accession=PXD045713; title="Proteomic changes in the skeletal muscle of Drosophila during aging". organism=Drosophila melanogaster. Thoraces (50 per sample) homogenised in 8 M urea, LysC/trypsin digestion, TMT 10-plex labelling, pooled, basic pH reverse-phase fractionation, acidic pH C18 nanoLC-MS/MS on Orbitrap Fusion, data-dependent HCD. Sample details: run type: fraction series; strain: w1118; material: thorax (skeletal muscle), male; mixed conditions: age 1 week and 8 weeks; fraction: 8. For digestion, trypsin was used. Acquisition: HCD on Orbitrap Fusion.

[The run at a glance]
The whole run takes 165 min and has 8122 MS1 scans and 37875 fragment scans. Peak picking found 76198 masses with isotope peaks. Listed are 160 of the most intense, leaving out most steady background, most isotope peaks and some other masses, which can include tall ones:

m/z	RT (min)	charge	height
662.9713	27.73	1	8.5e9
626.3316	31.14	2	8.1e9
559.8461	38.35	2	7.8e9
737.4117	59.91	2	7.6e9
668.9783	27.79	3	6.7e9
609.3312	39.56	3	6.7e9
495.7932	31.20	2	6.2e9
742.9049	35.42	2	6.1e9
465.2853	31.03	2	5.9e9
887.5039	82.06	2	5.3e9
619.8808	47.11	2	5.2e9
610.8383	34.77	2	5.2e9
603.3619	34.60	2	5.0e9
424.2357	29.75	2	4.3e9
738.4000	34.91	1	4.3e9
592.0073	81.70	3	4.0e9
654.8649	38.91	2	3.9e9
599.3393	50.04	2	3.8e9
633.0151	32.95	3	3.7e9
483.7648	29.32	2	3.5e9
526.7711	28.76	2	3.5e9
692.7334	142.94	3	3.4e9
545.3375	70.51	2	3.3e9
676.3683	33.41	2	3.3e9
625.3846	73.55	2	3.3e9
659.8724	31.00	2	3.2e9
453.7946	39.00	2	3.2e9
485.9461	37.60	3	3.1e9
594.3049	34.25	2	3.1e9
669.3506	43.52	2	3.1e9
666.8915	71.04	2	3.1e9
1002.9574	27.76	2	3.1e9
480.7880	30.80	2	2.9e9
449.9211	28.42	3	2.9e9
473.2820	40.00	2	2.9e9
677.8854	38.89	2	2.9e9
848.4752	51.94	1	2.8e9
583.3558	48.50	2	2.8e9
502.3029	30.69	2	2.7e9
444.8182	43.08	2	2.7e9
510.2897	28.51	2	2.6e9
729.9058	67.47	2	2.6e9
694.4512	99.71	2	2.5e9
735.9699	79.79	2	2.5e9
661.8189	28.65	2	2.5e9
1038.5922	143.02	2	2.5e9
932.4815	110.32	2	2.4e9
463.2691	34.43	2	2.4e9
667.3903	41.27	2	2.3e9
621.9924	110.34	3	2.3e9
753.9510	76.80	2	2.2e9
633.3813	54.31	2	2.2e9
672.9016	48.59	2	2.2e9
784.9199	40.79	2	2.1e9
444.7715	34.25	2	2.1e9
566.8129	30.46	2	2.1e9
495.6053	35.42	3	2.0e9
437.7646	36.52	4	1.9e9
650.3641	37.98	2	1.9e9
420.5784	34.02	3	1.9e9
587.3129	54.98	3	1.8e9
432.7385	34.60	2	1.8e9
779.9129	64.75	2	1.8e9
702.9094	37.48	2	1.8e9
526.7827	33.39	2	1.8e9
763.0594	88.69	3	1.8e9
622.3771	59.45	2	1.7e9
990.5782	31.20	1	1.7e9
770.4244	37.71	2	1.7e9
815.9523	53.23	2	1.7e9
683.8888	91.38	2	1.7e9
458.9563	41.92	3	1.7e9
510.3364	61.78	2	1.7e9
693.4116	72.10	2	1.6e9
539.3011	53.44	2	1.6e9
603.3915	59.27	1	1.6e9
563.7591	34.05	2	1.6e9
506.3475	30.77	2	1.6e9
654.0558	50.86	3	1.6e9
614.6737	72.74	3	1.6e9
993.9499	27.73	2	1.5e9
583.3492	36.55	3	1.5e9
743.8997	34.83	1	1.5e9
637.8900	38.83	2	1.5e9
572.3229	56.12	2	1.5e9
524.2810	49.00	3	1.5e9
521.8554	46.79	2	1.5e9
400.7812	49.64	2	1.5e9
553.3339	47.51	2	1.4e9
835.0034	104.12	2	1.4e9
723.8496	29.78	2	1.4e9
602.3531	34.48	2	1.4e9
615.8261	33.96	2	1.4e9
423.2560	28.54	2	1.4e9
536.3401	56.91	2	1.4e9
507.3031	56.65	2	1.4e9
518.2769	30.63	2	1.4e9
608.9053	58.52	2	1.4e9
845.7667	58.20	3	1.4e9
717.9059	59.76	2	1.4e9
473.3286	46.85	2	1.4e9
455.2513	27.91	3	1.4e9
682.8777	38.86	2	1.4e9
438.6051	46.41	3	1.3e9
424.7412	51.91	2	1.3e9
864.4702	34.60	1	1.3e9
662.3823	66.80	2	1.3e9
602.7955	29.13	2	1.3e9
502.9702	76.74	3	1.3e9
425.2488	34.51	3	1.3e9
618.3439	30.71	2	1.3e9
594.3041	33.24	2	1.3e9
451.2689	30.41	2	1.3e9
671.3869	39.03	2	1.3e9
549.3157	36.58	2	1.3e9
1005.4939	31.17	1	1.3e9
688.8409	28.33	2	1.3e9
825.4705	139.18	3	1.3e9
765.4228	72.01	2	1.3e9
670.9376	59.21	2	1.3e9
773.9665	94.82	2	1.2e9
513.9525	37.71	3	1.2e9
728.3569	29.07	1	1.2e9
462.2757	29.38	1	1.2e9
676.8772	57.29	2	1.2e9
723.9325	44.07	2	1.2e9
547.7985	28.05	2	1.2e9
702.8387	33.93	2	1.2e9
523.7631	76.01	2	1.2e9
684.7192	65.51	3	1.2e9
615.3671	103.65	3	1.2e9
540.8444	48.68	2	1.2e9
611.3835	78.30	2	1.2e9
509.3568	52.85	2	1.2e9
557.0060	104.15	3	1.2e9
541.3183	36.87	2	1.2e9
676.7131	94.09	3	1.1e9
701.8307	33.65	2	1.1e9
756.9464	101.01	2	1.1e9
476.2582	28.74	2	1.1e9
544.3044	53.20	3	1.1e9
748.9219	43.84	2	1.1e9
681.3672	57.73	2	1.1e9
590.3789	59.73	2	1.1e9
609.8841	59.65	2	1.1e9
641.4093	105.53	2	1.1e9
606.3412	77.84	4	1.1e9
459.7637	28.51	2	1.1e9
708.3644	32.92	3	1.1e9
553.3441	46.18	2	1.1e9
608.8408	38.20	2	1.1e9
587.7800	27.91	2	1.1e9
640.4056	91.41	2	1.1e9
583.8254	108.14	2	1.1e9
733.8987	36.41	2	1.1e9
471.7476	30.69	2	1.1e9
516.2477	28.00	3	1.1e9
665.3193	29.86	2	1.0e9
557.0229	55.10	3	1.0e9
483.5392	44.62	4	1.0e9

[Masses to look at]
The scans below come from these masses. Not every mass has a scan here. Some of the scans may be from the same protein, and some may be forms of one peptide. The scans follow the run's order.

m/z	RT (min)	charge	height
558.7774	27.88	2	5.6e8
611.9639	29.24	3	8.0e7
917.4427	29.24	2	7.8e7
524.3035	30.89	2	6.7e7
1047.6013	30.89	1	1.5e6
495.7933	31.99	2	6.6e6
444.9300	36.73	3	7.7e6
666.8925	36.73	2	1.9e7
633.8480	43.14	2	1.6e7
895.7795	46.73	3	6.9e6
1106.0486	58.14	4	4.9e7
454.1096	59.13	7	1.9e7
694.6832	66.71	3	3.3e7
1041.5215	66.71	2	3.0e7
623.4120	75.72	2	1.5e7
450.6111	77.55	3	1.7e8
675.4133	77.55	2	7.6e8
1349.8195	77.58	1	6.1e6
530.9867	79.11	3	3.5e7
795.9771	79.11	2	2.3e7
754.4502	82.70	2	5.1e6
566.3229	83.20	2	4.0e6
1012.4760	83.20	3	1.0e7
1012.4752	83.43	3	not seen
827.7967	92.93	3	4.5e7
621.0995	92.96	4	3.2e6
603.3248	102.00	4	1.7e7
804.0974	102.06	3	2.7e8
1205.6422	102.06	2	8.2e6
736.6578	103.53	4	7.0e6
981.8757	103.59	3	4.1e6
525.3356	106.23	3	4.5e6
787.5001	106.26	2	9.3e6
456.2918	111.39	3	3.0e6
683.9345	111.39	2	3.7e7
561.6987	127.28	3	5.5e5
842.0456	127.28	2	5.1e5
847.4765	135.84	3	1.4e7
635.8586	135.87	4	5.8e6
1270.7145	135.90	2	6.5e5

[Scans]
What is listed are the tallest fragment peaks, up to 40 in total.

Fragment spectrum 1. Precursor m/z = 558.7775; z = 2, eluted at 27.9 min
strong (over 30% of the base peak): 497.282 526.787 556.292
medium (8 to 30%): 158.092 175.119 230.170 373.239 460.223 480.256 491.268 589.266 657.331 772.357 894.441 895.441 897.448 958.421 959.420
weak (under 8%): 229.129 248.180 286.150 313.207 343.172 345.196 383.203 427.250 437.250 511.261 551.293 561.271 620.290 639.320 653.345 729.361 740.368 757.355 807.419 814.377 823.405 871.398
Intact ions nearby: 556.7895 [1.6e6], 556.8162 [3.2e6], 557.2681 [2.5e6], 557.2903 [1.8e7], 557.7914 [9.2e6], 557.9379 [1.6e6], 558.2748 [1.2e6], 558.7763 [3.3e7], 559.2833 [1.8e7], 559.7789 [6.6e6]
Rank 1: [TMT6plex]-DDEPAGGAR
Match confidence: confident
Runners-up: none in contention
Marked peaks: y1-17 = 158.092, y1 = 175.119, y2-17 = 229.129, cleaved tag = 230.170, y3-17 = 286.150, y4-17 = 343.172, b1 = 345.196, b2 = 460.223, y6-17 = 511.261, a3 = 561.271, b3 = 589.266, y7-18 = 639.320, y7 = 657.331, a5 = 729.361, b5 = 757.355, y8 = 772.357, b6 = 814.377, b7 = 871.398

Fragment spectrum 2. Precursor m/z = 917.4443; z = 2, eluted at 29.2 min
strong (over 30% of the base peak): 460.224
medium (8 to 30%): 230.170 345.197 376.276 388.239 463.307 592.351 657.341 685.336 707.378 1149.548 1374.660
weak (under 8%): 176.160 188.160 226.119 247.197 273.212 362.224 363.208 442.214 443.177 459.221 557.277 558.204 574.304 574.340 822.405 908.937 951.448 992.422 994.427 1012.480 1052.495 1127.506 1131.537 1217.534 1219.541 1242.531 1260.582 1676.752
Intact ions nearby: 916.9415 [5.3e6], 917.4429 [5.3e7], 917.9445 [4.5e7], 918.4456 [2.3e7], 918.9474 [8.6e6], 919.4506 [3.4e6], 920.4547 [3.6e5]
Rank 1: [TMT6plex]-DDPQPTEDDESK[TMT6plex]
Match confidence: confident
Runners-up: none in contention
Marked peaks: internal PQ = 226.119, cleaved tag = 230.170, b1 = 345.197, y1 = 376.276, b2-18 = 442.214, internal PTED = 443.177, b2 = 460.224, y2 = 463.307, b3 = 557.277, internal PTEDD = 558.204, y3-18 = 574.340, y3 = 592.351, a4 = 657.341, b4 = 685.336, y4 = 707.378, y5 = 822.405, precursor-17^2+ = 908.937, y6 = 951.448, b7 = 1012.480, y7 = 1052.495, b8 = 1127.506, y8-18 = 1131.537, y8 = 1149.548, b9 = 1242.531, y9-17 = 1260.582, y10 = 1374.660

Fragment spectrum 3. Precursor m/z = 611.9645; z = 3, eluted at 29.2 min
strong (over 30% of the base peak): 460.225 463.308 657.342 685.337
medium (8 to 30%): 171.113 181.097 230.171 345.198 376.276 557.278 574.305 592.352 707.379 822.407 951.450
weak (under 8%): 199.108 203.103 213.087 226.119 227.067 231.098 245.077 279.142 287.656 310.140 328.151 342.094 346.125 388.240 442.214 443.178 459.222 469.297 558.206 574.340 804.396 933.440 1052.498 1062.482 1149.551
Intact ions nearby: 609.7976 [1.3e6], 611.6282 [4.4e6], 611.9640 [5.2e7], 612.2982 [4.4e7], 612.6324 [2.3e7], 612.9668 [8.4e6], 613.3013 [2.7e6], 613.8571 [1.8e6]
The same neutral mass as scan 2, at another charge and at about the same time. Shared peaks include scan 2's y1, y2, y3, y4, y5, y6, y7 and y8.
Rank 1: [TMT6plex]-DDPQPTEDDESK[TMT6plex]
Match confidence: confident
Runners-up: none in contention
Marked peaks: internal PT-28 = 171.113, internal PT-18 = 181.097, internal PT = 199.108, internal TE-28 = 203.103, internal DP = 213.087, internal PQ = 226.119, internal ED-18 = 227.067, cleaved tag = 230.171, internal TE = 231.098, internal ED = 245.077, internal PTE-18 = 310.140, internal PTE = 328.151, b1 = 345.198, internal TED = 346.125, y1 = 376.276, b2-18 = 442.214, internal PTED = 443.178, b2 = 460.225, y2 = 463.308, b3 = 557.278, internal PTEDD = 558.206, y3-18 = 574.340, y3 = 592.352, a4 = 657.342, b4 = 685.337, y4 = 707.379, y5-18 = 804.396, y5 = 822.407, y6-18 = 933.440, y6 = 951.450, y7 = 1052.498, y8 = 1149.551

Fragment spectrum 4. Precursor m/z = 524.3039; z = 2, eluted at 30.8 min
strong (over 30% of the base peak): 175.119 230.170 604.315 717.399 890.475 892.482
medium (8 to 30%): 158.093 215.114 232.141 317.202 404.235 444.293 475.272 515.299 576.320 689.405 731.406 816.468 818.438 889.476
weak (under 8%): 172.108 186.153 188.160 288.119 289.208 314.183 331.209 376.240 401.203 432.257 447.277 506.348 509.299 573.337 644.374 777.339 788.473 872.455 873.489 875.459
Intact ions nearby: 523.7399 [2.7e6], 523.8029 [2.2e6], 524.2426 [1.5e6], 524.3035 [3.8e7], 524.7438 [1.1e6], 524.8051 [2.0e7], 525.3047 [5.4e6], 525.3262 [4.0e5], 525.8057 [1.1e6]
Rank 1: [TMT6plex]-SSAELVGR
Match confidence: confident
Runners-up: none in contention
Marked peaks: y1-17 = 158.093, y1 = 175.119, y2-17 = 215.114, cleaved tag = 230.170, y2 = 232.141, internal SAE = 288.119, a1 = 289.208, y3-17 = 314.183, b1 = 317.202, y3 = 331.209, a2 = 376.240, internal SAEL = 401.203, b2 = 404.235, y4 = 444.293, a3 = 447.277, b3 = 475.272, precursor-18^2+ = 515.299, y5 = 573.337, a4 = 576.320, b4 = 604.315, y6 = 644.374, a5 = 689.405, b5 = 717.399, y7 = 731.406, a6 = 788.473, b6 = 816.468, b7 = 873.489

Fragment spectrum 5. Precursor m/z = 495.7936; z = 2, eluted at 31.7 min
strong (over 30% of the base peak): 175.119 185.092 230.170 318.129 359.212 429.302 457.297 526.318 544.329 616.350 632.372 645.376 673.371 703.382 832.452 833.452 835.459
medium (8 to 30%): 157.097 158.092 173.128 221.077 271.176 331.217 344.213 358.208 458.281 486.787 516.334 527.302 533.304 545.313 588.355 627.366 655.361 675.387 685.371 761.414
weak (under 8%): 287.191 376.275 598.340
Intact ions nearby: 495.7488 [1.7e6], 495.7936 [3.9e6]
Rank 1: [TMT6plex]-EVSASLR
Match confidence: probable
Runners-up: [TMT6plex]-EVSASIR (unlikely)
I/L variants: identical fragment masses.
Marked peaks, taking the likeliest candidate: y1-17 = 158.092, y1 = 175.119, cleaved tag = 230.170, y2-17 = 271.176, a1 = 331.217, y3-17 = 358.208, b1 = 359.212, b2 = 458.281, precursor-18^2+ = 486.787, b3-18 = 527.302, y5 = 533.304, b3 = 545.313, a4 = 588.355, b4-18 = 598.340, b4 = 616.350, y6 = 632.372, a5 = 675.387, b5-18 = 685.371, b5 = 703.382

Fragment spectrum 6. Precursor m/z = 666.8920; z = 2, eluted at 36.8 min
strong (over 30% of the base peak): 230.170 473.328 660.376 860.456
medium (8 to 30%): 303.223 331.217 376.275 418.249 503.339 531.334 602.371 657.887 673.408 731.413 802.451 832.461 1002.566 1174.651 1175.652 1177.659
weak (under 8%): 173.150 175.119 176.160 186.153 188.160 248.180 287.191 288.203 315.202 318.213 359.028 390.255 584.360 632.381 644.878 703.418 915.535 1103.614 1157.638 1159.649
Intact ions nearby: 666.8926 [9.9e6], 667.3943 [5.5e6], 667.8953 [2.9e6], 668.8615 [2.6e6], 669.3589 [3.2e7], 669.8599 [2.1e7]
Rank 1: [TMT6plex]-TSLEAEPK[TMT6plex]
Match confidence: confident
Runners-up: none in contention
Marked peaks: cleaved tag = 230.170, a1 = 303.223, b1 = 331.217, y1 = 376.275, a2 = 390.255, b2 = 418.249, y2 = 473.328, a3 = 503.339, b3 = 531.334, y3-18 = 584.360, y3 = 602.371, a4 = 632.381, precursor-18^2+ = 657.887, b4 = 660.376, y4 = 673.408, a5 = 703.418, b5 = 731.413, y5 = 802.451, a6 = 832.461, b6 = 860.456, y6 = 915.535, y7 = 1002.566

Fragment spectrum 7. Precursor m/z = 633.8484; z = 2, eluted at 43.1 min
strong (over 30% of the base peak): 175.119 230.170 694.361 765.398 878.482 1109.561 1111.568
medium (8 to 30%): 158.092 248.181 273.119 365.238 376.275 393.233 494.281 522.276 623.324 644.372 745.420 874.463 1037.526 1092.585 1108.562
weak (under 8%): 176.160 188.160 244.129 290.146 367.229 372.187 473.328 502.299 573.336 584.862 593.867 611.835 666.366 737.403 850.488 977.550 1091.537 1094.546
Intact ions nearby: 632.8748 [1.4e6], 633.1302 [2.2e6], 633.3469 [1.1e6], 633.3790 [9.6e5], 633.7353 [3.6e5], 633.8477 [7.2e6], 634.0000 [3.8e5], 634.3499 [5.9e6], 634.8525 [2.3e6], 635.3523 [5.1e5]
Rank 1: [TMT6plex]-YETAALVDR
Match confidence: confident
Runners-up: none in contention
Marked peaks: y1-17 = 158.092, y1 = 175.119, cleaved tag = 230.170, internal TAA = 244.129, y2-17 = 273.119, y2 = 290.146, a1 = 365.238, y3-17 = 372.187, b1 = 393.233, a2 = 494.281, y4 = 502.299, b2 = 522.276, y5 = 573.336, b3 = 623.324, y6 = 644.372, a4 = 666.366, b4 = 694.361, a5 = 737.403, y7 = 745.420, b5 = 765.398, a6 = 850.488, y8 = 874.463, b6 = 878.482, b7 = 977.550, b8 = 1092.585

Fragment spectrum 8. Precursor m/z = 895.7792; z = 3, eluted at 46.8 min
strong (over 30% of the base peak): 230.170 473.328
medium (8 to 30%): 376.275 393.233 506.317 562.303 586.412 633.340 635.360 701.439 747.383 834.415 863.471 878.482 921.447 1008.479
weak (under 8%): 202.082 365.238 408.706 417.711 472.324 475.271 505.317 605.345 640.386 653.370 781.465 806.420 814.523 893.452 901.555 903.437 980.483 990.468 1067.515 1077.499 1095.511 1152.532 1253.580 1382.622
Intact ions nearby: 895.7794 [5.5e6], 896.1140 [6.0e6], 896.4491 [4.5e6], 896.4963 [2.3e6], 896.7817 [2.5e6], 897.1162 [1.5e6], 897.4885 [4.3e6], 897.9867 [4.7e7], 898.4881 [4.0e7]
Rank 1: [TMT6plex]-TGSSANSSSSGTESSNNSLDLPK[TMT6plex]
Match confidence: confident
Runners-up: none in contention
Marked peaks: internal NS = 202.082, cleaved tag = 230.170, y1 = 376.275, y2 = 473.328, b3 = 475.271, b4 = 562.303, y3 = 586.412, a5 = 605.345, b5 = 633.340, y4 = 701.439, b6 = 747.383, a7 = 806.420, y5 = 814.523, b7 = 834.415, a8 = 893.452, y6 = 901.555, b8-18 = 903.437, b8 = 921.447, a9 = 980.483, b9-18 = 990.468, b9 = 1008.479, a10 = 1067.515, b10-18 = 1077.499, b10 = 1095.511, b11 = 1152.532, b12 = 1253.580, b13 = 1382.622

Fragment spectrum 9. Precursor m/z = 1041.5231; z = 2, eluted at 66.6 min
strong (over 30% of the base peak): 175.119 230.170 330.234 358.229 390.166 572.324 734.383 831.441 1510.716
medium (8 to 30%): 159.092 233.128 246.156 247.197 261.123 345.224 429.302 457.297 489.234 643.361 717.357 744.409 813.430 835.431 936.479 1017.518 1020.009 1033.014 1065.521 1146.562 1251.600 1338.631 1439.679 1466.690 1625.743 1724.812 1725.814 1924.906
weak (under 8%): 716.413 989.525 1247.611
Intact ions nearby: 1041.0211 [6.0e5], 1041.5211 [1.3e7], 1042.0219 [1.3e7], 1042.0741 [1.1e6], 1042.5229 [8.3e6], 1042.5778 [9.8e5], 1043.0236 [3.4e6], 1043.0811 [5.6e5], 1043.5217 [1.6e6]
Rank 1: [TMT6plex]-QVDATSWETTPYEVAR
Match confidence: confident
Runners-up: none in contention
Marked peaks: imm. W = 159.092, y1 = 175.119, cleaved tag = 230.170, internal PY-28 = 233.128, y2 = 246.156, internal PY = 261.123, a1 = 330.234, y3 = 345.224, b1 = 358.229, internal PYE = 390.166, a2 = 429.302, b2 = 457.297, internal PYEV = 489.234, b3 = 572.324, b4 = 643.361, a5 = 716.413, y6-17 = 717.357, y6 = 734.383, b5 = 744.409, b6-18 = 813.430, b6 = 831.441, y7 = 835.431, y8 = 936.479, a7 = 989.525, b7 = 1017.518, precursor-17^2+ = 1033.014, y9 = 1065.521, b8 = 1146.562, b9 = 1247.611, y10 = 1251.600, y11 = 1338.631, y12 = 1439.679, y13 = 1510.716, y14 = 1625.743, y15 = 1724.812, y15 isotope = 1725.814

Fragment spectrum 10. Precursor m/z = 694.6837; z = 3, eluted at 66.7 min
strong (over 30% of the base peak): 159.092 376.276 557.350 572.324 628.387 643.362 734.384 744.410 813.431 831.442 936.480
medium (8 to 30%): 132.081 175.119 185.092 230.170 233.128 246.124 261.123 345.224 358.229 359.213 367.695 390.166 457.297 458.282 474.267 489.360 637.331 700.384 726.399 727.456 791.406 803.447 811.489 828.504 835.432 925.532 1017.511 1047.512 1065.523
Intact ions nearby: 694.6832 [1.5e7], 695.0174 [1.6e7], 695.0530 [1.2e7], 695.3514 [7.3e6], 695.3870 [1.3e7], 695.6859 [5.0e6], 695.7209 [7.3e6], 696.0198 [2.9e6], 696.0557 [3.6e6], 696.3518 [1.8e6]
The same neutral mass as scan 9, at another charge and at about the same time. Shared peaks include that scan's b5, b6, y1, y3, y6, y7, y8 and y9.
Rank 1: [TMT6plex]-QVDATSWETTPYEVAR
Match confidence: confident
Runners-up: none in contention
Marked peaks: imm. W = 159.092, y1 = 175.119, cleaved tag = 230.170, internal PY-28 = 233.128, internal PY = 261.123, y3 = 345.224, b1 = 358.229, y6^2+ = 367.695, internal PYE = 390.166, b2 = 457.297, y4 = 474.267, b3 = 572.324, y5 = 637.331, b4 = 643.362, b5-18 = 726.399, y6 = 734.384, b5 = 744.410, a6 = 803.447, b6-18 = 813.431, b6 = 831.442, y7 = 835.432, y8 = 936.480, y9-18 = 1047.512, y9 = 1065.523

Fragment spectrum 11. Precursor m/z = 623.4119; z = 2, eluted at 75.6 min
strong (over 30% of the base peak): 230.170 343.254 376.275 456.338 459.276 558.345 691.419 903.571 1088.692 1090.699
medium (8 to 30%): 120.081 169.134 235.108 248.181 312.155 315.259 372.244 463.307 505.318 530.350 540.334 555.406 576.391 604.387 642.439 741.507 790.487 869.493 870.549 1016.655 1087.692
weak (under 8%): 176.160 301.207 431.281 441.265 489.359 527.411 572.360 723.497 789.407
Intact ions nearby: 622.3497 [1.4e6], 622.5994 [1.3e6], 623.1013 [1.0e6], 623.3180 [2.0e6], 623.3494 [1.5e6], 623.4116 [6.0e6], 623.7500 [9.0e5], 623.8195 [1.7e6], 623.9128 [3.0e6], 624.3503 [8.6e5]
Rank 1: [TMT6plex]-ILVSVEK[TMT6plex]
Match confidence: confident
Runners-up: none in contention
Marked peaks: cleaved tag = 230.170, a1 = 315.259, b1 = 343.254, y1 = 376.275, b2 = 456.338, y2 = 505.318, a3 = 527.411, b3 = 555.406, y3 = 604.387, b4 = 642.439, y4 = 691.419, b5-18 = 723.497, b5 = 741.507, y5 = 790.487, b6 = 870.549, y6 = 903.571

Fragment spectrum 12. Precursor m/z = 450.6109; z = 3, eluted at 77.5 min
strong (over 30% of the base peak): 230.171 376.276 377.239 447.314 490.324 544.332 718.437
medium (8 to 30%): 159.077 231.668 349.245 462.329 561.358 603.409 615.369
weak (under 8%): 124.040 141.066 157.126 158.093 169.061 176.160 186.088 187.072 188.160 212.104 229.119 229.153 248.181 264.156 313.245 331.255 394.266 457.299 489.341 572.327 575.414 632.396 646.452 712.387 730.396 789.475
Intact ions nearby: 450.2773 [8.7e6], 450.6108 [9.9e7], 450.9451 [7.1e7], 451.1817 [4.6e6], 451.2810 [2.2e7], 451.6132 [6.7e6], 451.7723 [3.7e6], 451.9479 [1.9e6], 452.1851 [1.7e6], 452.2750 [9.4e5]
Rank 1: [TMT6plex]-FILDANAK[TMT6plex]
Match confidence: confident
Runners-up: none in contention
Marked peaks: internal AN-28 = 158.093, internal DA-28 = 159.077, internal AN = 186.088, internal DA = 187.072, internal LD = 229.119, cleaved tag = 230.171, a1 = 349.245, y1 = 376.276, b1 = 377.239, y2 = 447.314, a2 = 462.329, b2 = 490.324, y3-17 = 544.332, y3 = 561.358, a3 = 575.414, b3 = 603.409, y4-17 = 615.369, y4 = 632.396, b4 = 718.437, y5-17 = 730.396, b5 = 789.475

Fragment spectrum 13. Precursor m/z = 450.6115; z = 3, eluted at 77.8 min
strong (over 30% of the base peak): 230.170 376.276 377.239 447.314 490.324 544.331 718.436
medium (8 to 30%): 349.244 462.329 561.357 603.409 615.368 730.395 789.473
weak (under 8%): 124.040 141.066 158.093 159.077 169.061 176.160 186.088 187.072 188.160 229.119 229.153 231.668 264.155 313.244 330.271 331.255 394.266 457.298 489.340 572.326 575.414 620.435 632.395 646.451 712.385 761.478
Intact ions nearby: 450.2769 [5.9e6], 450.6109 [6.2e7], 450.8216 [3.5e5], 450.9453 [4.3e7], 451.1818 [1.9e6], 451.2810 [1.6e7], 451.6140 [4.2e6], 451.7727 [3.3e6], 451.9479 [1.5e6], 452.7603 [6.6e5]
Same precursor as scan 12 and at about the same time. The peaks in common include that scan's b2, b3, b4, b5, y1, y2, y3 and y4.
Rank 1: [TMT6plex]-FILDANAK[TMT6plex]
Match confidence: confident
Runners-up: none in contention
Marked peaks: internal AN-28 = 158.093, internal DA-28 = 159.077, internal AN = 186.088, internal DA = 187.072, internal LD = 229.119, cleaved tag = 230.170, a1 = 349.244, y1 = 376.276, b1 = 377.239, y2 = 447.314, a2 = 462.329, b2 = 490.324, y3-17 = 544.331, y3 = 561.357, a3 = 575.414, b3 = 603.409, y4-17 = 615.368, y4 = 632.395, b4 = 718.436, y5-17 = 730.395, a5 = 761.478, b5 = 789.473

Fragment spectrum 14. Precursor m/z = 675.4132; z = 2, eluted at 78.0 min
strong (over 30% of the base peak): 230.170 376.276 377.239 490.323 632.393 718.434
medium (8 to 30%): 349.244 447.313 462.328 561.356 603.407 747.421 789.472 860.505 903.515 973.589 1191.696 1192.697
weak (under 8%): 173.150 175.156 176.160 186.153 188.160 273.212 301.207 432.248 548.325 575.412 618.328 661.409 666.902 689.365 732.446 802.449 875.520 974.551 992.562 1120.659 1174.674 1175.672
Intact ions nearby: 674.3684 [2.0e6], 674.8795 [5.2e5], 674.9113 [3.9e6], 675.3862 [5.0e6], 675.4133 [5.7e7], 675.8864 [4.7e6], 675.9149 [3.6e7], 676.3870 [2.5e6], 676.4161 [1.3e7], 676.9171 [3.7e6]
Same neutral mass as scan 13, in a different charge state and at about the same time. The peaks in common include scan 13's b2, b3, b4, b5, y1, y2, y3 and y4.
Rank 1: [TMT6plex]-FILDANAK[TMT6plex]
Match confidence: confident
Runners-up: none in contention
Marked peaks: cleaved tag = 230.170, a1 = 349.244, y1 = 376.276, b1 = 377.239, y2 = 447.313, a2 = 462.328, b2 = 490.323, y3 = 561.356, a3 = 575.412, b3 = 603.407, y4 = 632.393, precursor-17^2+ = 666.902, b4 = 718.434, y5 = 747.421, b5 = 789.472, y6 = 860.505, a6 = 875.520, b6 = 903.515, y7 = 973.589, b7 = 974.551
Likely co-fragmented peptide: [TMT6plex]-AMWALGDK[TMT6plex] (2+, m/z 675.39): b2 = 432.248, y3 = 548.325, b3 = 618.328, y4 = 661.409, b4 = 689.365, y5 = 732.446, b5 = 802.449

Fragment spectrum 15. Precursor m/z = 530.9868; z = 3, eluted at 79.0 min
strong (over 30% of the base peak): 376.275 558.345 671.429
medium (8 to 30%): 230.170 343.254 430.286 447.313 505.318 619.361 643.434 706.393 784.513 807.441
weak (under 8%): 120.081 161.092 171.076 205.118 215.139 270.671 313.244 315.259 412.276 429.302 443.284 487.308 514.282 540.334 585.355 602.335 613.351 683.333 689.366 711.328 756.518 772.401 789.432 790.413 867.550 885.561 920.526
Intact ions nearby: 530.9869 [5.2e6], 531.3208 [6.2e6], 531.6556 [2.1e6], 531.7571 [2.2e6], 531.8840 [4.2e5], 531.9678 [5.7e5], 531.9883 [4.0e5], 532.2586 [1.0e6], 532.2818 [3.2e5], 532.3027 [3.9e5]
Rank 1: [TMT6plex]-LSQLLTSNEK[TMT6plex]
Match confidence: confident
Runners-up: none in contention
Marked peaks: internal LT = 215.139, cleaved tag = 230.170, a1 = 315.259, b1 = 343.254, y1 = 376.275, b2-18 = 412.276, b2 = 430.286, y2-18 = 487.308, y2 = 505.318, b3-18 = 540.334, b3 = 558.345, y3-17 = 602.335, y3 = 619.361, a4 = 643.434, b4 = 671.429, y4-17 = 689.366, y4 = 706.393, a5 = 756.518, b5 = 784.513, y5-18 = 789.432, y5-17 = 790.413, y5 = 807.441, b6-18 = 867.550, b6 = 885.561, y6 = 920.526

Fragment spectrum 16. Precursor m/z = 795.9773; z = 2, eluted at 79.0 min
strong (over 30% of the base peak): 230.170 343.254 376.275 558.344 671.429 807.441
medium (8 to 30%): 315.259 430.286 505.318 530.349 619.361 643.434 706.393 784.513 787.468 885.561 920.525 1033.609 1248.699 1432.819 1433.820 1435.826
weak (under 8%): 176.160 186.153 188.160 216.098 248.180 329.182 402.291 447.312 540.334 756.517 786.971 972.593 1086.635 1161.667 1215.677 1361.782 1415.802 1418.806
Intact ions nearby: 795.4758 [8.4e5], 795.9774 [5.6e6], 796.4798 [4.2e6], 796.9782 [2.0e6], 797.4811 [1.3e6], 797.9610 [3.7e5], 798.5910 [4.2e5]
Same neutral mass as scan 15, at another charge and at about the same time. Shared peaks include that scan's b5, b6, y1, y2, y3, y4, y5 and y6.
Rank 1: [TMT6plex]-LSQLLTSNEK[TMT6plex]
Match confidence: confident
Runners-up: none in contention
Marked peaks: internal SQ = 216.098, cleaved tag = 230.170, a1 = 315.259, internal SQL = 329.182, b1 = 343.254, y1 = 376.275, a2 = 402.291, b2 = 430.286, y2 = 505.318, a3 = 530.349, b3-18 = 540.334, b3 = 558.344, y3 = 619.361, a4 = 643.434, b4 = 671.429, y4 = 706.393, a5 = 756.517, b5 = 784.513, precursor-18^2+ = 786.971, precursor-17^2+ = 787.468, y5 = 807.441, b6 = 885.561, y6 = 920.525, b7 = 972.593, y7 = 1033.609, b8 = 1086.635, y8 = 1161.667, b9 = 1215.677, y9 = 1248.699

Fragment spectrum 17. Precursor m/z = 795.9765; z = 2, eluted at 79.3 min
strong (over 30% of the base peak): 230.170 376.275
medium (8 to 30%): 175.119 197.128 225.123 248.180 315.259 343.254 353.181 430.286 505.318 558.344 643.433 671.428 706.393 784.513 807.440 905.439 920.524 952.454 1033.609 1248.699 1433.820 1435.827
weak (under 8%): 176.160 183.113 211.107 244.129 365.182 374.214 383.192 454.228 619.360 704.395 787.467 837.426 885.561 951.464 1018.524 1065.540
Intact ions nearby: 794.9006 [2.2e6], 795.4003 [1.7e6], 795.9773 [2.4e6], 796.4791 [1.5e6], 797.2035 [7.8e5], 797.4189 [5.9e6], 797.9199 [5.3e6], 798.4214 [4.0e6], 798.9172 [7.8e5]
Same neutral mass as scan 15, in a different charge state and at about the same time. Recurring here: scan 15's b5, b6, y1, y2, y3, y4, y5 and y6.
Rank 1: [TMT6plex]-LSQLLTSNEK[TMT6plex]
Match confidence: confident
Runners-up: none in contention
Marked peaks: cleaved tag = 230.170, a1 = 315.259, b1 = 343.254, y1 = 376.275, b2 = 430.286, y2 = 505.318, b3 = 558.344, y3 = 619.360, a4 = 643.433, b4 = 671.428, y4 = 706.393, b5 = 784.513, precursor-17^2+ = 787.467, y5 = 807.440, b6 = 885.561, y6 = 920.524, y7 = 1033.609, y9 = 1248.699

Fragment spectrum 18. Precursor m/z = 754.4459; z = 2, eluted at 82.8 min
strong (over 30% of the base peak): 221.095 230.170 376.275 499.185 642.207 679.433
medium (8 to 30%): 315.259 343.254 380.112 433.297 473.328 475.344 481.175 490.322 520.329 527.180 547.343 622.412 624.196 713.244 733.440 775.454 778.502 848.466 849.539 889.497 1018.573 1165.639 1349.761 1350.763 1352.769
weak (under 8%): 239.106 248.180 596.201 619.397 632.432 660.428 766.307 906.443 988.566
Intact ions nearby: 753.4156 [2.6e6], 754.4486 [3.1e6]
Rank 1: [TMT6plex]-IFGIDNVSGK[TMT6plex]
Match confidence: confident
Runners-up: none in contention
Marked peaks: cleaved tag = 230.170, a1 = 315.259, b1 = 343.254, y1 = 376.275, y2 = 433.297, b2 = 490.322, y3 = 520.329, b3 = 547.343, y4 = 619.397, a4 = 632.432, b4 = 660.428, y5 = 733.440, b5 = 775.454, y6 = 848.466, b6 = 889.497, b7 = 988.566, y8 = 1018.573, y9 = 1165.639

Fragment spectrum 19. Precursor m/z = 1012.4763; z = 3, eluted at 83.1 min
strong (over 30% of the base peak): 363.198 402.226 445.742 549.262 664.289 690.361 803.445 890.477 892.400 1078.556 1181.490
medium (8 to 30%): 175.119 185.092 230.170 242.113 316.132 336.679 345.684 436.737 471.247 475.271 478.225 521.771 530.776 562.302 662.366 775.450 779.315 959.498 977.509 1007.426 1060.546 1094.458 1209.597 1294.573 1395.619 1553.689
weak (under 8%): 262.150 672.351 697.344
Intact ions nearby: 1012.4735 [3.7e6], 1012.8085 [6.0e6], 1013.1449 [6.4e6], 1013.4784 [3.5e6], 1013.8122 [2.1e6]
Rank 1: [TMT6plex]-STGSQLSSTMTTASATLSSDLDDADTSR
Match confidence: confident
Runners-up: none in contention
Marked peaks: y1 = 175.119, cleaved tag = 230.170, y2 = 262.150, y3 = 363.198, b3 = 475.271, y4 = 478.225, y5 = 549.262, b4 = 562.302, a5 = 662.366, y6 = 664.289, b5-18 = 672.351, b5 = 690.361, a6 = 775.450, y7 = 779.315, b6 = 803.445, b7 = 890.477, y8 = 892.400, b8-18 = 959.498, b8 = 977.509, y9 = 1007.426, b9-18 = 1060.546, b9 = 1078.556, y10 = 1094.458, y11 = 1181.490, b10 = 1209.597, y12 = 1294.573, y13 = 1395.619, y15 = 1553.689

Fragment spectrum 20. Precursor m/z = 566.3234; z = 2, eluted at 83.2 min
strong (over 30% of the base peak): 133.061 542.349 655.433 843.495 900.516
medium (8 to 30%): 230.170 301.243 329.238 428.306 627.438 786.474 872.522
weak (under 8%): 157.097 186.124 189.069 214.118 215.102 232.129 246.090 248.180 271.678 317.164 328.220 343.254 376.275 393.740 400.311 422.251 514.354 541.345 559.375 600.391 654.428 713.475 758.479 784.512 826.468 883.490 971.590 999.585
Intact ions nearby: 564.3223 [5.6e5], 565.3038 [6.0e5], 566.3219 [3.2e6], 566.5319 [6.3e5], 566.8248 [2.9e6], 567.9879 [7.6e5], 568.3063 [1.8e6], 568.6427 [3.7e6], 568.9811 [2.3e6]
Rank 1: [TMT6plex]-VVNLMGGVN
Match confidence: confident
Runners-up: none in contention
Marked peaks: y1 = 133.061, internal GV = 157.097, internal MG = 189.069, y2-18 = 214.118, y2-17 = 215.102, cleaved tag = 230.170, y2 = 232.129, internal MGG = 246.090, a1 = 301.243, b1 = 329.238, a2 = 400.311, b2 = 428.306, a3 = 514.354, b3 = 542.349, a4 = 627.438, b4 = 655.433, a5 = 758.479, b5 = 786.474, b6-17 = 826.468, b6 = 843.495, a7 = 872.522, b7-17 = 883.490, b7 = 900.516, a8 = 971.590, b8 = 999.585

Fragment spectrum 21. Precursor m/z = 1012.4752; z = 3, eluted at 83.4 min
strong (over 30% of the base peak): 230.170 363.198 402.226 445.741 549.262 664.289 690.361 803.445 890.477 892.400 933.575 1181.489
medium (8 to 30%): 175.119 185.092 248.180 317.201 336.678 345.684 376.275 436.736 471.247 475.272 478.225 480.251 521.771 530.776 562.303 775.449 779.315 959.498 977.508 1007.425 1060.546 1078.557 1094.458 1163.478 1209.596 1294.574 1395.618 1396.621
Same precursor as scan 19 and at about the same time. The peaks in common include scan 19's y6, y7, y8, y9, y10, y11, y12 and y13.
Rank 1: [TMT6plex]-STGSQLSSTMTTASATLSSDLDDADTSR
Match confidence: confident
Runners-up: none in contention
Marked peaks: y1 = 175.119, cleaved tag = 230.170, b1 = 317.201, y3 = 363.198, b3 = 475.272, y4 = 478.225, y5 = 549.262, b4 = 562.303, y6 = 664.289, b5 = 690.361, a6 = 775.449, y7 = 779.315, b6 = 803.445, b7 = 890.477, y8 = 892.400, b8-18 = 959.498, b8 = 977.508, y9 = 1007.425, b9-18 = 1060.546, b9 = 1078.557, y10 = 1094.458, y11-18 = 1163.478, y11 = 1181.489, b10 = 1209.596, y12 = 1294.574, y13 = 1395.618, y13 isotope = 1396.621

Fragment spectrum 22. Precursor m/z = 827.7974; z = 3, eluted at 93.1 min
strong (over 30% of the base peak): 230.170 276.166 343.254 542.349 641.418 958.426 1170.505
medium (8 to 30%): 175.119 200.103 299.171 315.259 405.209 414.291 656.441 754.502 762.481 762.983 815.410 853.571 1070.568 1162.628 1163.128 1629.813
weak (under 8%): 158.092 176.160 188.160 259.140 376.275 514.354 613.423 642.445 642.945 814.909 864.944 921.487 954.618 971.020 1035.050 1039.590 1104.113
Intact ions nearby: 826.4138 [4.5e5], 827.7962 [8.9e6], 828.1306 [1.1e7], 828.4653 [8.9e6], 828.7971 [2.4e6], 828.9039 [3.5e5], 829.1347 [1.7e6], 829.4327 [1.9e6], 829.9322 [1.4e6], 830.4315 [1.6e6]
Rank 1: [TMT6plex]-IAQVLVTK[TMT6plex]PDFYNEETR
Match confidence: confident
Runners-up: none in contention
Marked peaks: y1-17 = 158.092, y1 = 175.119, internal AQ = 200.103, cleaved tag = 230.170, y2-17 = 259.140, y2 = 276.166, internal AQV = 299.171, a1 = 315.259, b1 = 343.254, y3 = 405.209, b2 = 414.291, a3 = 514.354, b3 = 542.349, a4 = 613.423, b4 = 641.418, b8^2+ = 656.441, b5 = 754.502, b10^2+ = 762.481, b10^2+ isotope = 762.983, y11^2+ = 814.909, y11^2+ isotope = 815.410, b6 = 853.571, b7 = 954.618, y7 = 958.426, y9 = 1170.505

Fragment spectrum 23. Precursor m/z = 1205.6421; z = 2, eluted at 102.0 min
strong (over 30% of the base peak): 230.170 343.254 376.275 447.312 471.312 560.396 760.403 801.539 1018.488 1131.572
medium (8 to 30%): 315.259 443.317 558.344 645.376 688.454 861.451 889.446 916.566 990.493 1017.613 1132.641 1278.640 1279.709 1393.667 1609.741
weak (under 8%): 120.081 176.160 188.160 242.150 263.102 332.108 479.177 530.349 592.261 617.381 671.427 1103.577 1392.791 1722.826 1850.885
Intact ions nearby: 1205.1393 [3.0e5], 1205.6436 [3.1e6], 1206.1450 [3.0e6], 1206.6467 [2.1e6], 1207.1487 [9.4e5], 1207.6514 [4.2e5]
Rank 1: [TMT6plex]-LQSSDEEIFDTDIQIAK[TMT6plex]
Match confidence: confident
Runners-up: none in contention
Marked peaks: imm. F = 120.081, cleaved tag = 230.170, internal IQ = 242.150, internal FD = 263.102, a1 = 315.259, internal SDE = 332.108, b1 = 343.254, y1 = 376.275, a2 = 443.317, y2 = 447.312, b2 = 471.312, internal FDTD = 479.177, a3 = 530.349, b3 = 558.344, y3 = 560.396, a4 = 617.381, b4 = 645.376, y4-17 = 671.427, y4 = 688.454, b5 = 760.403, y5 = 801.539, a6 = 861.451, b6 = 889.446, y6 = 916.566, a7 = 990.493, y7 = 1017.613, b7 = 1018.488, a8 = 1103.577, b8 = 1131.572, y8 = 1132.641, b9 = 1278.640, y9 = 1279.709, y10 = 1392.791, b10 = 1393.667, b12 = 1609.741, b13 = 1722.826, b14 = 1850.885

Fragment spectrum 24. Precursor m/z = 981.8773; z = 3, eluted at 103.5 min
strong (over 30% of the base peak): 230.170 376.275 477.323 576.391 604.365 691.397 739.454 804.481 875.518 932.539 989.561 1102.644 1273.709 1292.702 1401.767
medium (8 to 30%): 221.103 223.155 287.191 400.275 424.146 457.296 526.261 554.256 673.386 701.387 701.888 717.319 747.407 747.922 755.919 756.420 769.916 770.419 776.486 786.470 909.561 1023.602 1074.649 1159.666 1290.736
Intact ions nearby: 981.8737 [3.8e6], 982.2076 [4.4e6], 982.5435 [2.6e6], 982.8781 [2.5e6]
Rank 1: [TMT6plex]-GLGFSIAGGIGNQHIPGDNGIYVTK[TMT6plex]
Match confidence: confident
Runners-up: none in contention
Marked peaks: cleaved tag = 230.170, b1 = 287.191, y1 = 376.275, b2 = 400.275, b3 = 457.296, y2 = 477.323, internal PGDNGI = 554.256, y3 = 576.391, b4 = 604.365, b5-18 = 673.386, b5 = 691.397, y4 = 739.454, b14^2+ = 769.916, b14^2+ isotope = 770.419, a6 = 776.486, b6-18 = 786.470, b6 = 804.481, b7 = 875.518, y6 = 909.561, b8 = 932.539, b9 = 989.561, y7 = 1023.602, a10 = 1074.649, b10 = 1102.644, b11 = 1159.666, b12 = 1273.709, y10 = 1292.702, b13 = 1401.767

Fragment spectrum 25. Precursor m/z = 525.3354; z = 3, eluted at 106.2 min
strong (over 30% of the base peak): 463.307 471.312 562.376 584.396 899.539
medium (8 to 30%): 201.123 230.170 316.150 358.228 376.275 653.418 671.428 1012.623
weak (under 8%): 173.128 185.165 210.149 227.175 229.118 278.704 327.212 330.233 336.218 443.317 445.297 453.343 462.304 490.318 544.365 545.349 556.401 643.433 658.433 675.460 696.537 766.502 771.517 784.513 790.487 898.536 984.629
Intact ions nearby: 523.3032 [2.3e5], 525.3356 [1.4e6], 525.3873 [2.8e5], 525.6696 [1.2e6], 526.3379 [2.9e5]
Rank 1: [TMT6plex]-QLISLDLVSK[TMT6plex]
Match confidence: confident
Runners-up: none in contention
Marked peaks: internal IS-28 = 173.128, internal IS = 201.123, internal LI = 227.175, internal LD = 229.118, cleaved tag = 230.170, internal SLD = 316.150, a1 = 330.233, b1 = 358.228, y1 = 376.275, a2 = 443.317, y2-18 = 445.297, y2 = 463.307, b2 = 471.312, y3-18 = 544.365, y3-17 = 545.349, a3 = 556.401, y3 = 562.376, b3 = 584.396, a4 = 643.433, b4-18 = 653.418, y4-17 = 658.433, b4 = 671.428, y4 = 675.460, b5-18 = 766.502, b5 = 784.513, y5 = 790.487, b6 = 899.539, a7 = 984.629, b7 = 1012.623

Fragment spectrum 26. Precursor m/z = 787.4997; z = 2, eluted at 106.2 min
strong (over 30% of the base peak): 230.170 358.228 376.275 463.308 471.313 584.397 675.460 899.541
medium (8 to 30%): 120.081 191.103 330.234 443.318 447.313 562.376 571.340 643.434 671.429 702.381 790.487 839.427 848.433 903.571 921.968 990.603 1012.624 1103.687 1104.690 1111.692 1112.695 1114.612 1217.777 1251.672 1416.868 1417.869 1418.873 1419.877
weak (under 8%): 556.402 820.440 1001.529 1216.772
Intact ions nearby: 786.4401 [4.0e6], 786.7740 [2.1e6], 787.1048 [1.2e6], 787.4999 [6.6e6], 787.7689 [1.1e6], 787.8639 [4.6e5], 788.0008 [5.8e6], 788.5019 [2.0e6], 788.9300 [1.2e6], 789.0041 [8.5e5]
The same neutral mass as scan 25, at another charge and at about the same time. Shared peaks include that scan's b4, b6, b7, y1, y2, y3, y4 and y5.
Rank 1: [TMT6plex]-QLISLDLVSK[TMT6plex]
Match confidence: confident
Runners-up: none in contention
Marked peaks: cleaved tag = 230.170, a1 = 330.234, b1 = 358.228, y1 = 376.275, a2 = 443.318, y2 = 463.308, b2 = 471.313, a3 = 556.402, y3 = 562.376, b3 = 584.397, a4 = 643.434, b4 = 671.429, y4 = 675.460, y5 = 790.487, b6 = 899.541, y6 = 903.571, y7 = 990.603, b7 = 1012.624, y8 = 1103.687, y8 isotope = 1104.690, b8 = 1111.692, b8 isotope = 1112.695, y9 = 1216.772, y9 isotope = 1217.777

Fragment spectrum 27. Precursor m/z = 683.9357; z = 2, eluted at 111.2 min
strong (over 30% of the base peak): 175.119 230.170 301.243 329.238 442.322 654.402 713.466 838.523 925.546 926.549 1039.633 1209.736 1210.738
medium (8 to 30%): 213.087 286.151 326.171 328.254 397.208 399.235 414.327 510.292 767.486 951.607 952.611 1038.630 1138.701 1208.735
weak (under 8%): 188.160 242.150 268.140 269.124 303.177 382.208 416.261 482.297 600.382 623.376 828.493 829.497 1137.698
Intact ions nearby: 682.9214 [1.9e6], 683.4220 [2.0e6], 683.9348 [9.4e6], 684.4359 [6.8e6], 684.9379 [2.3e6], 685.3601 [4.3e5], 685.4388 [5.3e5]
Rank 1: [TMT6plex]-VLPDLAILQR
Match confidence: confident
Runners-up: none in contention
Marked peaks: y1 = 175.119, internal PD = 213.087, cleaved tag = 230.170, internal LQ = 242.150, y2-17 = 286.151, a1 = 301.243, y2 = 303.177, internal LPD = 326.171, b1 = 329.238, internal PDLA = 397.208, y3-17 = 399.235, a2 = 414.327, y3 = 416.261, b2 = 442.322, internal PDLAI = 510.292, y5 = 600.382, internal PDLAIL = 623.376, b4 = 654.402, y6 = 713.466, b5 = 767.486, y7 = 828.493, y7 isotope = 829.497, b6 = 838.523, y8 = 925.546, y8 isotope = 926.549, b7 = 951.607, y9 = 1038.630

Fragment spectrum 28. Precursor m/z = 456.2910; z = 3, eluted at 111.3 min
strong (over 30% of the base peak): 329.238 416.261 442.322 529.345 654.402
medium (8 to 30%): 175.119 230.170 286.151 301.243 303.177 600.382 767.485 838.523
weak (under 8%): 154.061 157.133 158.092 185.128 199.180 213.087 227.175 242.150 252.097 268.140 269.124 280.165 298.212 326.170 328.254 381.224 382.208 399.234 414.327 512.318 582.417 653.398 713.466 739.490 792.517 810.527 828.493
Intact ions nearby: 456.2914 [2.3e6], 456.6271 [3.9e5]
Same neutral mass as scan 27, in a different charge state and at about the same time. Shared peaks include scan 27's b5, b6, y1, y2, y3, y5, y6 and y7.
Rank 1: [TMT6plex]-VLPDLAILQR
Match confidence: confident
Runners-up: none in contention
Marked peaks: internal LA-28 = 157.133, y1-17 = 158.092, y1 = 175.119, internal LA = 185.128, internal IL-28 = 199.180, internal PD = 213.087, internal IL = 227.175, cleaved tag = 230.170, internal LQ = 242.150, y2-17 = 286.151, internal LAI = 298.212, a1 = 301.243, y2 = 303.177, internal LPD = 326.170, b1 = 329.238, y3-17 = 399.234, a2 = 414.327, y3 = 416.261, b2 = 442.322, y4-17 = 512.318, y4 = 529.345, y5 = 600.382, b4 = 654.402, y6 = 713.466, a5 = 739.490, b5 = 767.485, a6 = 810.527, y7 = 828.493, b6 = 838.523

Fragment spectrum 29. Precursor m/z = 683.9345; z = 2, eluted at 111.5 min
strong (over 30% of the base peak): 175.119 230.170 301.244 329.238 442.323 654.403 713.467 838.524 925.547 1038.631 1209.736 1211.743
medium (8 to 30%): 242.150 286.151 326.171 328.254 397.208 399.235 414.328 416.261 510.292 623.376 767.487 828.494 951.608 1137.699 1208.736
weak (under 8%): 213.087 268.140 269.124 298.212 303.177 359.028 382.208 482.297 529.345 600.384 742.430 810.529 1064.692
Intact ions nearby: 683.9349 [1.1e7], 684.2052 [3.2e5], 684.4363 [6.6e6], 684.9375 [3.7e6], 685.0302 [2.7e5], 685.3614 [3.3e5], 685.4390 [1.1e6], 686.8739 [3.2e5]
Same precursor as scan 27 and at about the same time. Recurring here: scan 27's y1, y2, y3, y5, y6, y7, y8 and y9.
Rank 1: [TMT6plex]-VLPDLAILQR
Match confidence: confident
Runners-up: none in contention
Marked peaks: y1 = 175.119, internal PD = 213.087, cleaved tag = 230.170, internal LQ = 242.150, y2-17 = 286.151, internal LAI = 298.212, a1 = 301.244, y2 = 303.177, internal LPD = 326.171, b1 = 329.238, internal PDLA = 397.208, y3-17 = 399.235, a2 = 414.328, y3 = 416.261, b2 = 442.323, internal PDLAI = 510.292, y4 = 529.345, y5 = 600.384, internal PDLAIL = 623.376, b4 = 654.403, y6 = 713.467, b5 = 767.487, a6 = 810.529, y7 = 828.494, b6 = 838.524, y8 = 925.547, b7 = 951.608, y9 = 1038.631, b8 = 1064.692

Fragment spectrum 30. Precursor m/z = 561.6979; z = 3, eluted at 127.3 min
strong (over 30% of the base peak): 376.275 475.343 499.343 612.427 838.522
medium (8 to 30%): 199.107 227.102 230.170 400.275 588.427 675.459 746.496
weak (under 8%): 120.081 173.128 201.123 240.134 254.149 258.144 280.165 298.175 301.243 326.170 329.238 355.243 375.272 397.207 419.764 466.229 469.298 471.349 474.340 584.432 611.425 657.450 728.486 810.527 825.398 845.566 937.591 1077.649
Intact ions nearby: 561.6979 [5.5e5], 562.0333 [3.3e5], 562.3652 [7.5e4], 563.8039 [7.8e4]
Rank 1: [TMT6plex]-VAVLPEVASLVK[TMT6plex]
Match confidence: confident
Runners-up: none in contention
Marked peaks: internal SL-28 = 173.128, internal PE-28 = 199.107, internal SL = 201.123, internal PE = 227.102, cleaved tag = 230.170, internal VAS-18 = 240.134, internal VAS = 258.144, a1 = 301.243, internal PEV = 326.170, b1 = 329.238, y1 = 376.275, internal PEVA = 397.207, b2 = 400.275, a3 = 471.349, y2 = 475.343, b3 = 499.343, a4 = 584.432, y3 = 588.427, b4 = 612.427, y4-18 = 657.450, y4 = 675.459, y5-18 = 728.486, y5 = 746.496, a6 = 810.527, b6 = 838.522, y6 = 845.566, b7 = 937.591, b9-18 = 1077.649

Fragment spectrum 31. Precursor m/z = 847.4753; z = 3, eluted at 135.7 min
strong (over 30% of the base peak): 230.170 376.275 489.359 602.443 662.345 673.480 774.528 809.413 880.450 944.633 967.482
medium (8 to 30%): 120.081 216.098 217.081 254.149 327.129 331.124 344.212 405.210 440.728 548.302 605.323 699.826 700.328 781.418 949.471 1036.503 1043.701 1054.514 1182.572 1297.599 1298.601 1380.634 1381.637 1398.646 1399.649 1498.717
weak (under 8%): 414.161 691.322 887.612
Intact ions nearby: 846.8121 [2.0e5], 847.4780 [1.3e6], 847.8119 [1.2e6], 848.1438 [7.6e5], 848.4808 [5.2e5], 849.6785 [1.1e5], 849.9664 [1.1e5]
Rank 1: [TMT6plex]-NGFGGFASSQDTVVGLTALIK[TMT6plex]
Match confidence: confident
Runners-up: none in contention
Marked peaks: imm. F = 120.081, internal SQ = 216.098, internal DT = 217.081, cleaved tag = 230.170, internal SQD = 331.124, b1 = 344.212, y1 = 376.275, y2 = 489.359, b3 = 548.302, y3 = 602.443, b4 = 605.323, b5 = 662.345, y4 = 673.480, y5 = 774.528, a6 = 781.418, b6 = 809.413, b7 = 880.450, y6 = 887.612, y7 = 944.633, b8-18 = 949.471, b8 = 967.482, b9-18 = 1036.503, y8 = 1043.701, b9 = 1054.514, b10 = 1182.572, b11 = 1297.599, b11 isotope = 1298.601, b12-18 = 1380.634, b12-18 isotope = 1381.637, b12 = 1398.646, b12 isotope = 1399.649

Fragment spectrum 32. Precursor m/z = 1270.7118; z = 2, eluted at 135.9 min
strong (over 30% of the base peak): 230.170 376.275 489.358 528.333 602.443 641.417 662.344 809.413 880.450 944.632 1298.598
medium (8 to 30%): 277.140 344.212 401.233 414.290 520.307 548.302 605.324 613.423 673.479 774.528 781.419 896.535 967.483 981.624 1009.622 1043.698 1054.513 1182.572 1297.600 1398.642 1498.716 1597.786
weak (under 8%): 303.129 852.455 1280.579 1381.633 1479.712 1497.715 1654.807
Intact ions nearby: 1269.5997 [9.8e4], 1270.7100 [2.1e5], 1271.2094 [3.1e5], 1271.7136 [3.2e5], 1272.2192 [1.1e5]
The same neutral mass as scan 31, in a different charge state and at about the same time. Shared peaks include that scan's b12, y1, y2, y3, y4, y5, y7 and y8.
Rank 1: [TMT6plex]-NGFGGFASSQDTVVGLTALIK[TMT6plex]
Match confidence: confident
Runners-up: none in contention
Marked peaks: cleaved tag = 230.170, internal SSQ = 303.129, b1 = 344.212, y1 = 376.275, b2 = 401.233, y2 = 489.358, a3 = 520.307, b3 = 548.302, y3 = 602.443, b4 = 605.324, b5 = 662.344, y4 = 673.479, y5 = 774.528, a6 = 781.419, b6 = 809.413, a7 = 852.455, b7 = 880.450, y7 = 944.632, b8 = 967.483, y8 = 1043.698, b9 = 1054.513, b10 = 1182.572, b11-17 = 1280.579, b11 = 1297.600, b11 isotope = 1298.598, b12 = 1398.642, b13-18 = 1479.712, b13 = 1497.715, b13 isotope = 1498.716

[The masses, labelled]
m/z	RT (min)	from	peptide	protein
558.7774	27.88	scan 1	[TMT6plex]-DDEPAGGAR	P5CS
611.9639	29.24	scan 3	[TMT6plex]-DDPQPTEDDESK[TMT6plex]	SkpA
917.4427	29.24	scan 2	[TMT6plex]-DDPQPTEDDESK[TMT6plex]	SkpA
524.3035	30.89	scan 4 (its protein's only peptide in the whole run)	[TMT6plex]-SSAELVGR	CRMP (rests on one peptide)
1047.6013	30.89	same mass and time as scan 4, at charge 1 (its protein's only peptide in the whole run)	[TMT6plex]-SSAELVGR	CRMP (rests on one peptide)
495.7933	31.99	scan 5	[TMT6plex]-EVSASLR	Tpi (or a close relative)
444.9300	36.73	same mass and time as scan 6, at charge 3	[TMT6plex]-TSLEAEPK[TMT6plex]	EMC1
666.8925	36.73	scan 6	[TMT6plex]-TSLEAEPK[TMT6plex]	EMC1
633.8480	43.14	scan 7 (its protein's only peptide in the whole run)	[TMT6plex]-YETAALVDR	Hil (rests on one peptide)
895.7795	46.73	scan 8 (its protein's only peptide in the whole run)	[TMT6plex]-TGSSANSSSSGTESSNNSLDLPK[TMT6plex]	Rel (rests on one peptide)
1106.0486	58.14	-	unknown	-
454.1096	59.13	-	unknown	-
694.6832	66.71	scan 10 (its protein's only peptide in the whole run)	[TMT6plex]-QVDATSWETTPYEVAR	ThrRS (rests on one peptide)
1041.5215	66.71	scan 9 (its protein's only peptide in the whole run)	[TMT6plex]-QVDATSWETTPYEVAR	ThrRS (rests on one peptide)
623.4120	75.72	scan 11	[TMT6plex]-ILVSVEK[TMT6plex]	CG30291
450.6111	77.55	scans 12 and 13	[TMT6plex]-FILDANAK[TMT6plex]	P5CS
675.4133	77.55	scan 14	[TMT6plex]-FILDANAK[TMT6plex]	P5CS
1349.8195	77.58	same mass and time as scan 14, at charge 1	[TMT6plex]-FILDANAK[TMT6plex]	P5CS
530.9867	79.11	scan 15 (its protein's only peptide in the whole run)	[TMT6plex]-LSQLLTSNEK[TMT6plex]	Klc (rests on one peptide)
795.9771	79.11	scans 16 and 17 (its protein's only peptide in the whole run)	[TMT6plex]-LSQLLTSNEK[TMT6plex]	Klc (rests on one peptide)
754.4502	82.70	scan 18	[TMT6plex]-IFGIDNVSGK[TMT6plex]	EMC1
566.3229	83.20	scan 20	[TMT6plex]-VVNLMGGVN	CG30291
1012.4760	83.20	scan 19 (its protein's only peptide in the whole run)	[TMT6plex]-STGSQLSSTMTTASATLSSDLDDADTSR	DPCoAC (rests on one peptide)
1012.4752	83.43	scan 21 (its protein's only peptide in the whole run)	[TMT6plex]-STGSQLSSTMTTASATLSSDLDDADTSR	DPCoAC (rests on one peptide)
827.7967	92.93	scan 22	[TMT6plex]-IAQVLVTK[TMT6plex]PDFYNEETR	P5CS
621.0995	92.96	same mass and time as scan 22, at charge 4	[TMT6plex]-IAQVLVTK[TMT6plex]PDFYNEETR	P5CS
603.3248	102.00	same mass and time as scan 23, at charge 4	[TMT6plex]-LQSSDEEIFDTDIQIAK[TMT6plex]	SkpA
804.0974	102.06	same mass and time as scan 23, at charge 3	[TMT6plex]-LQSSDEEIFDTDIQIAK[TMT6plex]	SkpA
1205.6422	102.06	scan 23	[TMT6plex]-LQSSDEEIFDTDIQIAK[TMT6plex]	SkpA
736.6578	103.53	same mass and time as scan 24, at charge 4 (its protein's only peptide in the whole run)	[TMT6plex]-GLGFSIAGGIGNQHIPGDNGIYVTK[TMT6plex]	dlg1 (rests on one peptide)
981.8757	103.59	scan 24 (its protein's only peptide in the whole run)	[TMT6plex]-GLGFSIAGGIGNQHIPGDNGIYVTK[TMT6plex]	dlg1 (rests on one peptide)
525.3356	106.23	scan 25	[TMT6plex]-QLISLDLVSK[TMT6plex]	EMC1
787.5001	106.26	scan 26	[TMT6plex]-QLISLDLVSK[TMT6plex]	EMC1
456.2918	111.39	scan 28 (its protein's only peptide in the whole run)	[TMT6plex]-VLPDLAILQR	GH27705p (Q8MSH1) (rests on one peptide)
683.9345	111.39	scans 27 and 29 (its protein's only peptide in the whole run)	[TMT6plex]-VLPDLAILQR	GH27705p (Q8MSH1) (rests on one peptide)
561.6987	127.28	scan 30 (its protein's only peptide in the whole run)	[TMT6plex]-VAVLPEVASLVK[TMT6plex]	BHD (rests on one peptide)
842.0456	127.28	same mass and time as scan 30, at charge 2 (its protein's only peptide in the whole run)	[TMT6plex]-VAVLPEVASLVK[TMT6plex]	BHD (rests on one peptide)
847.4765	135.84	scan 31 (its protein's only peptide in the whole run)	[TMT6plex]-NGFGGFASSQDTVVGLTALIK[TMT6plex]	Tep4 (rests on one peptide)
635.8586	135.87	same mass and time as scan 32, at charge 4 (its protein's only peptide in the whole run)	[TMT6plex]-NGFGGFASSQDTVVGLTALIK[TMT6plex]	Tep4 (rests on one peptide)
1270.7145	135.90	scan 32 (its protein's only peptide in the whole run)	[TMT6plex]-NGFGGFASSQDTVVGLTALIK[TMT6plex]	Tep4 (rests on one peptide)

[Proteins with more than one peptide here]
- Scans 1, 12, 13, 14 and 22: 3 peptides of Delta-1-pyrroline-5-carboxylate synthase (P5CS, Q9VNW6). These scans cover residues 168-184, 217-225 and 387-394 of its 776 residues.
- Scans 2, 3 and 23: 2 peptides of GEO01111p1 (SkpA, O77430). These scans cover residues 6-22 and 66-77 of its 162 residues.
- Scans 6, 18, 25 and 26: 3 peptides of ER membrane protein complex subunit 1 (EMC1, Q9VHY6). These scans cover residues 216-225, 232-239 and 466-475 of its 915 residues.
- Scans 11 and 20: 2 peptides of CDK5RAP3 protein homolog (CG30291, Q95SK3). These scans cover residues 404-410 and 501-509 of its 509 residues.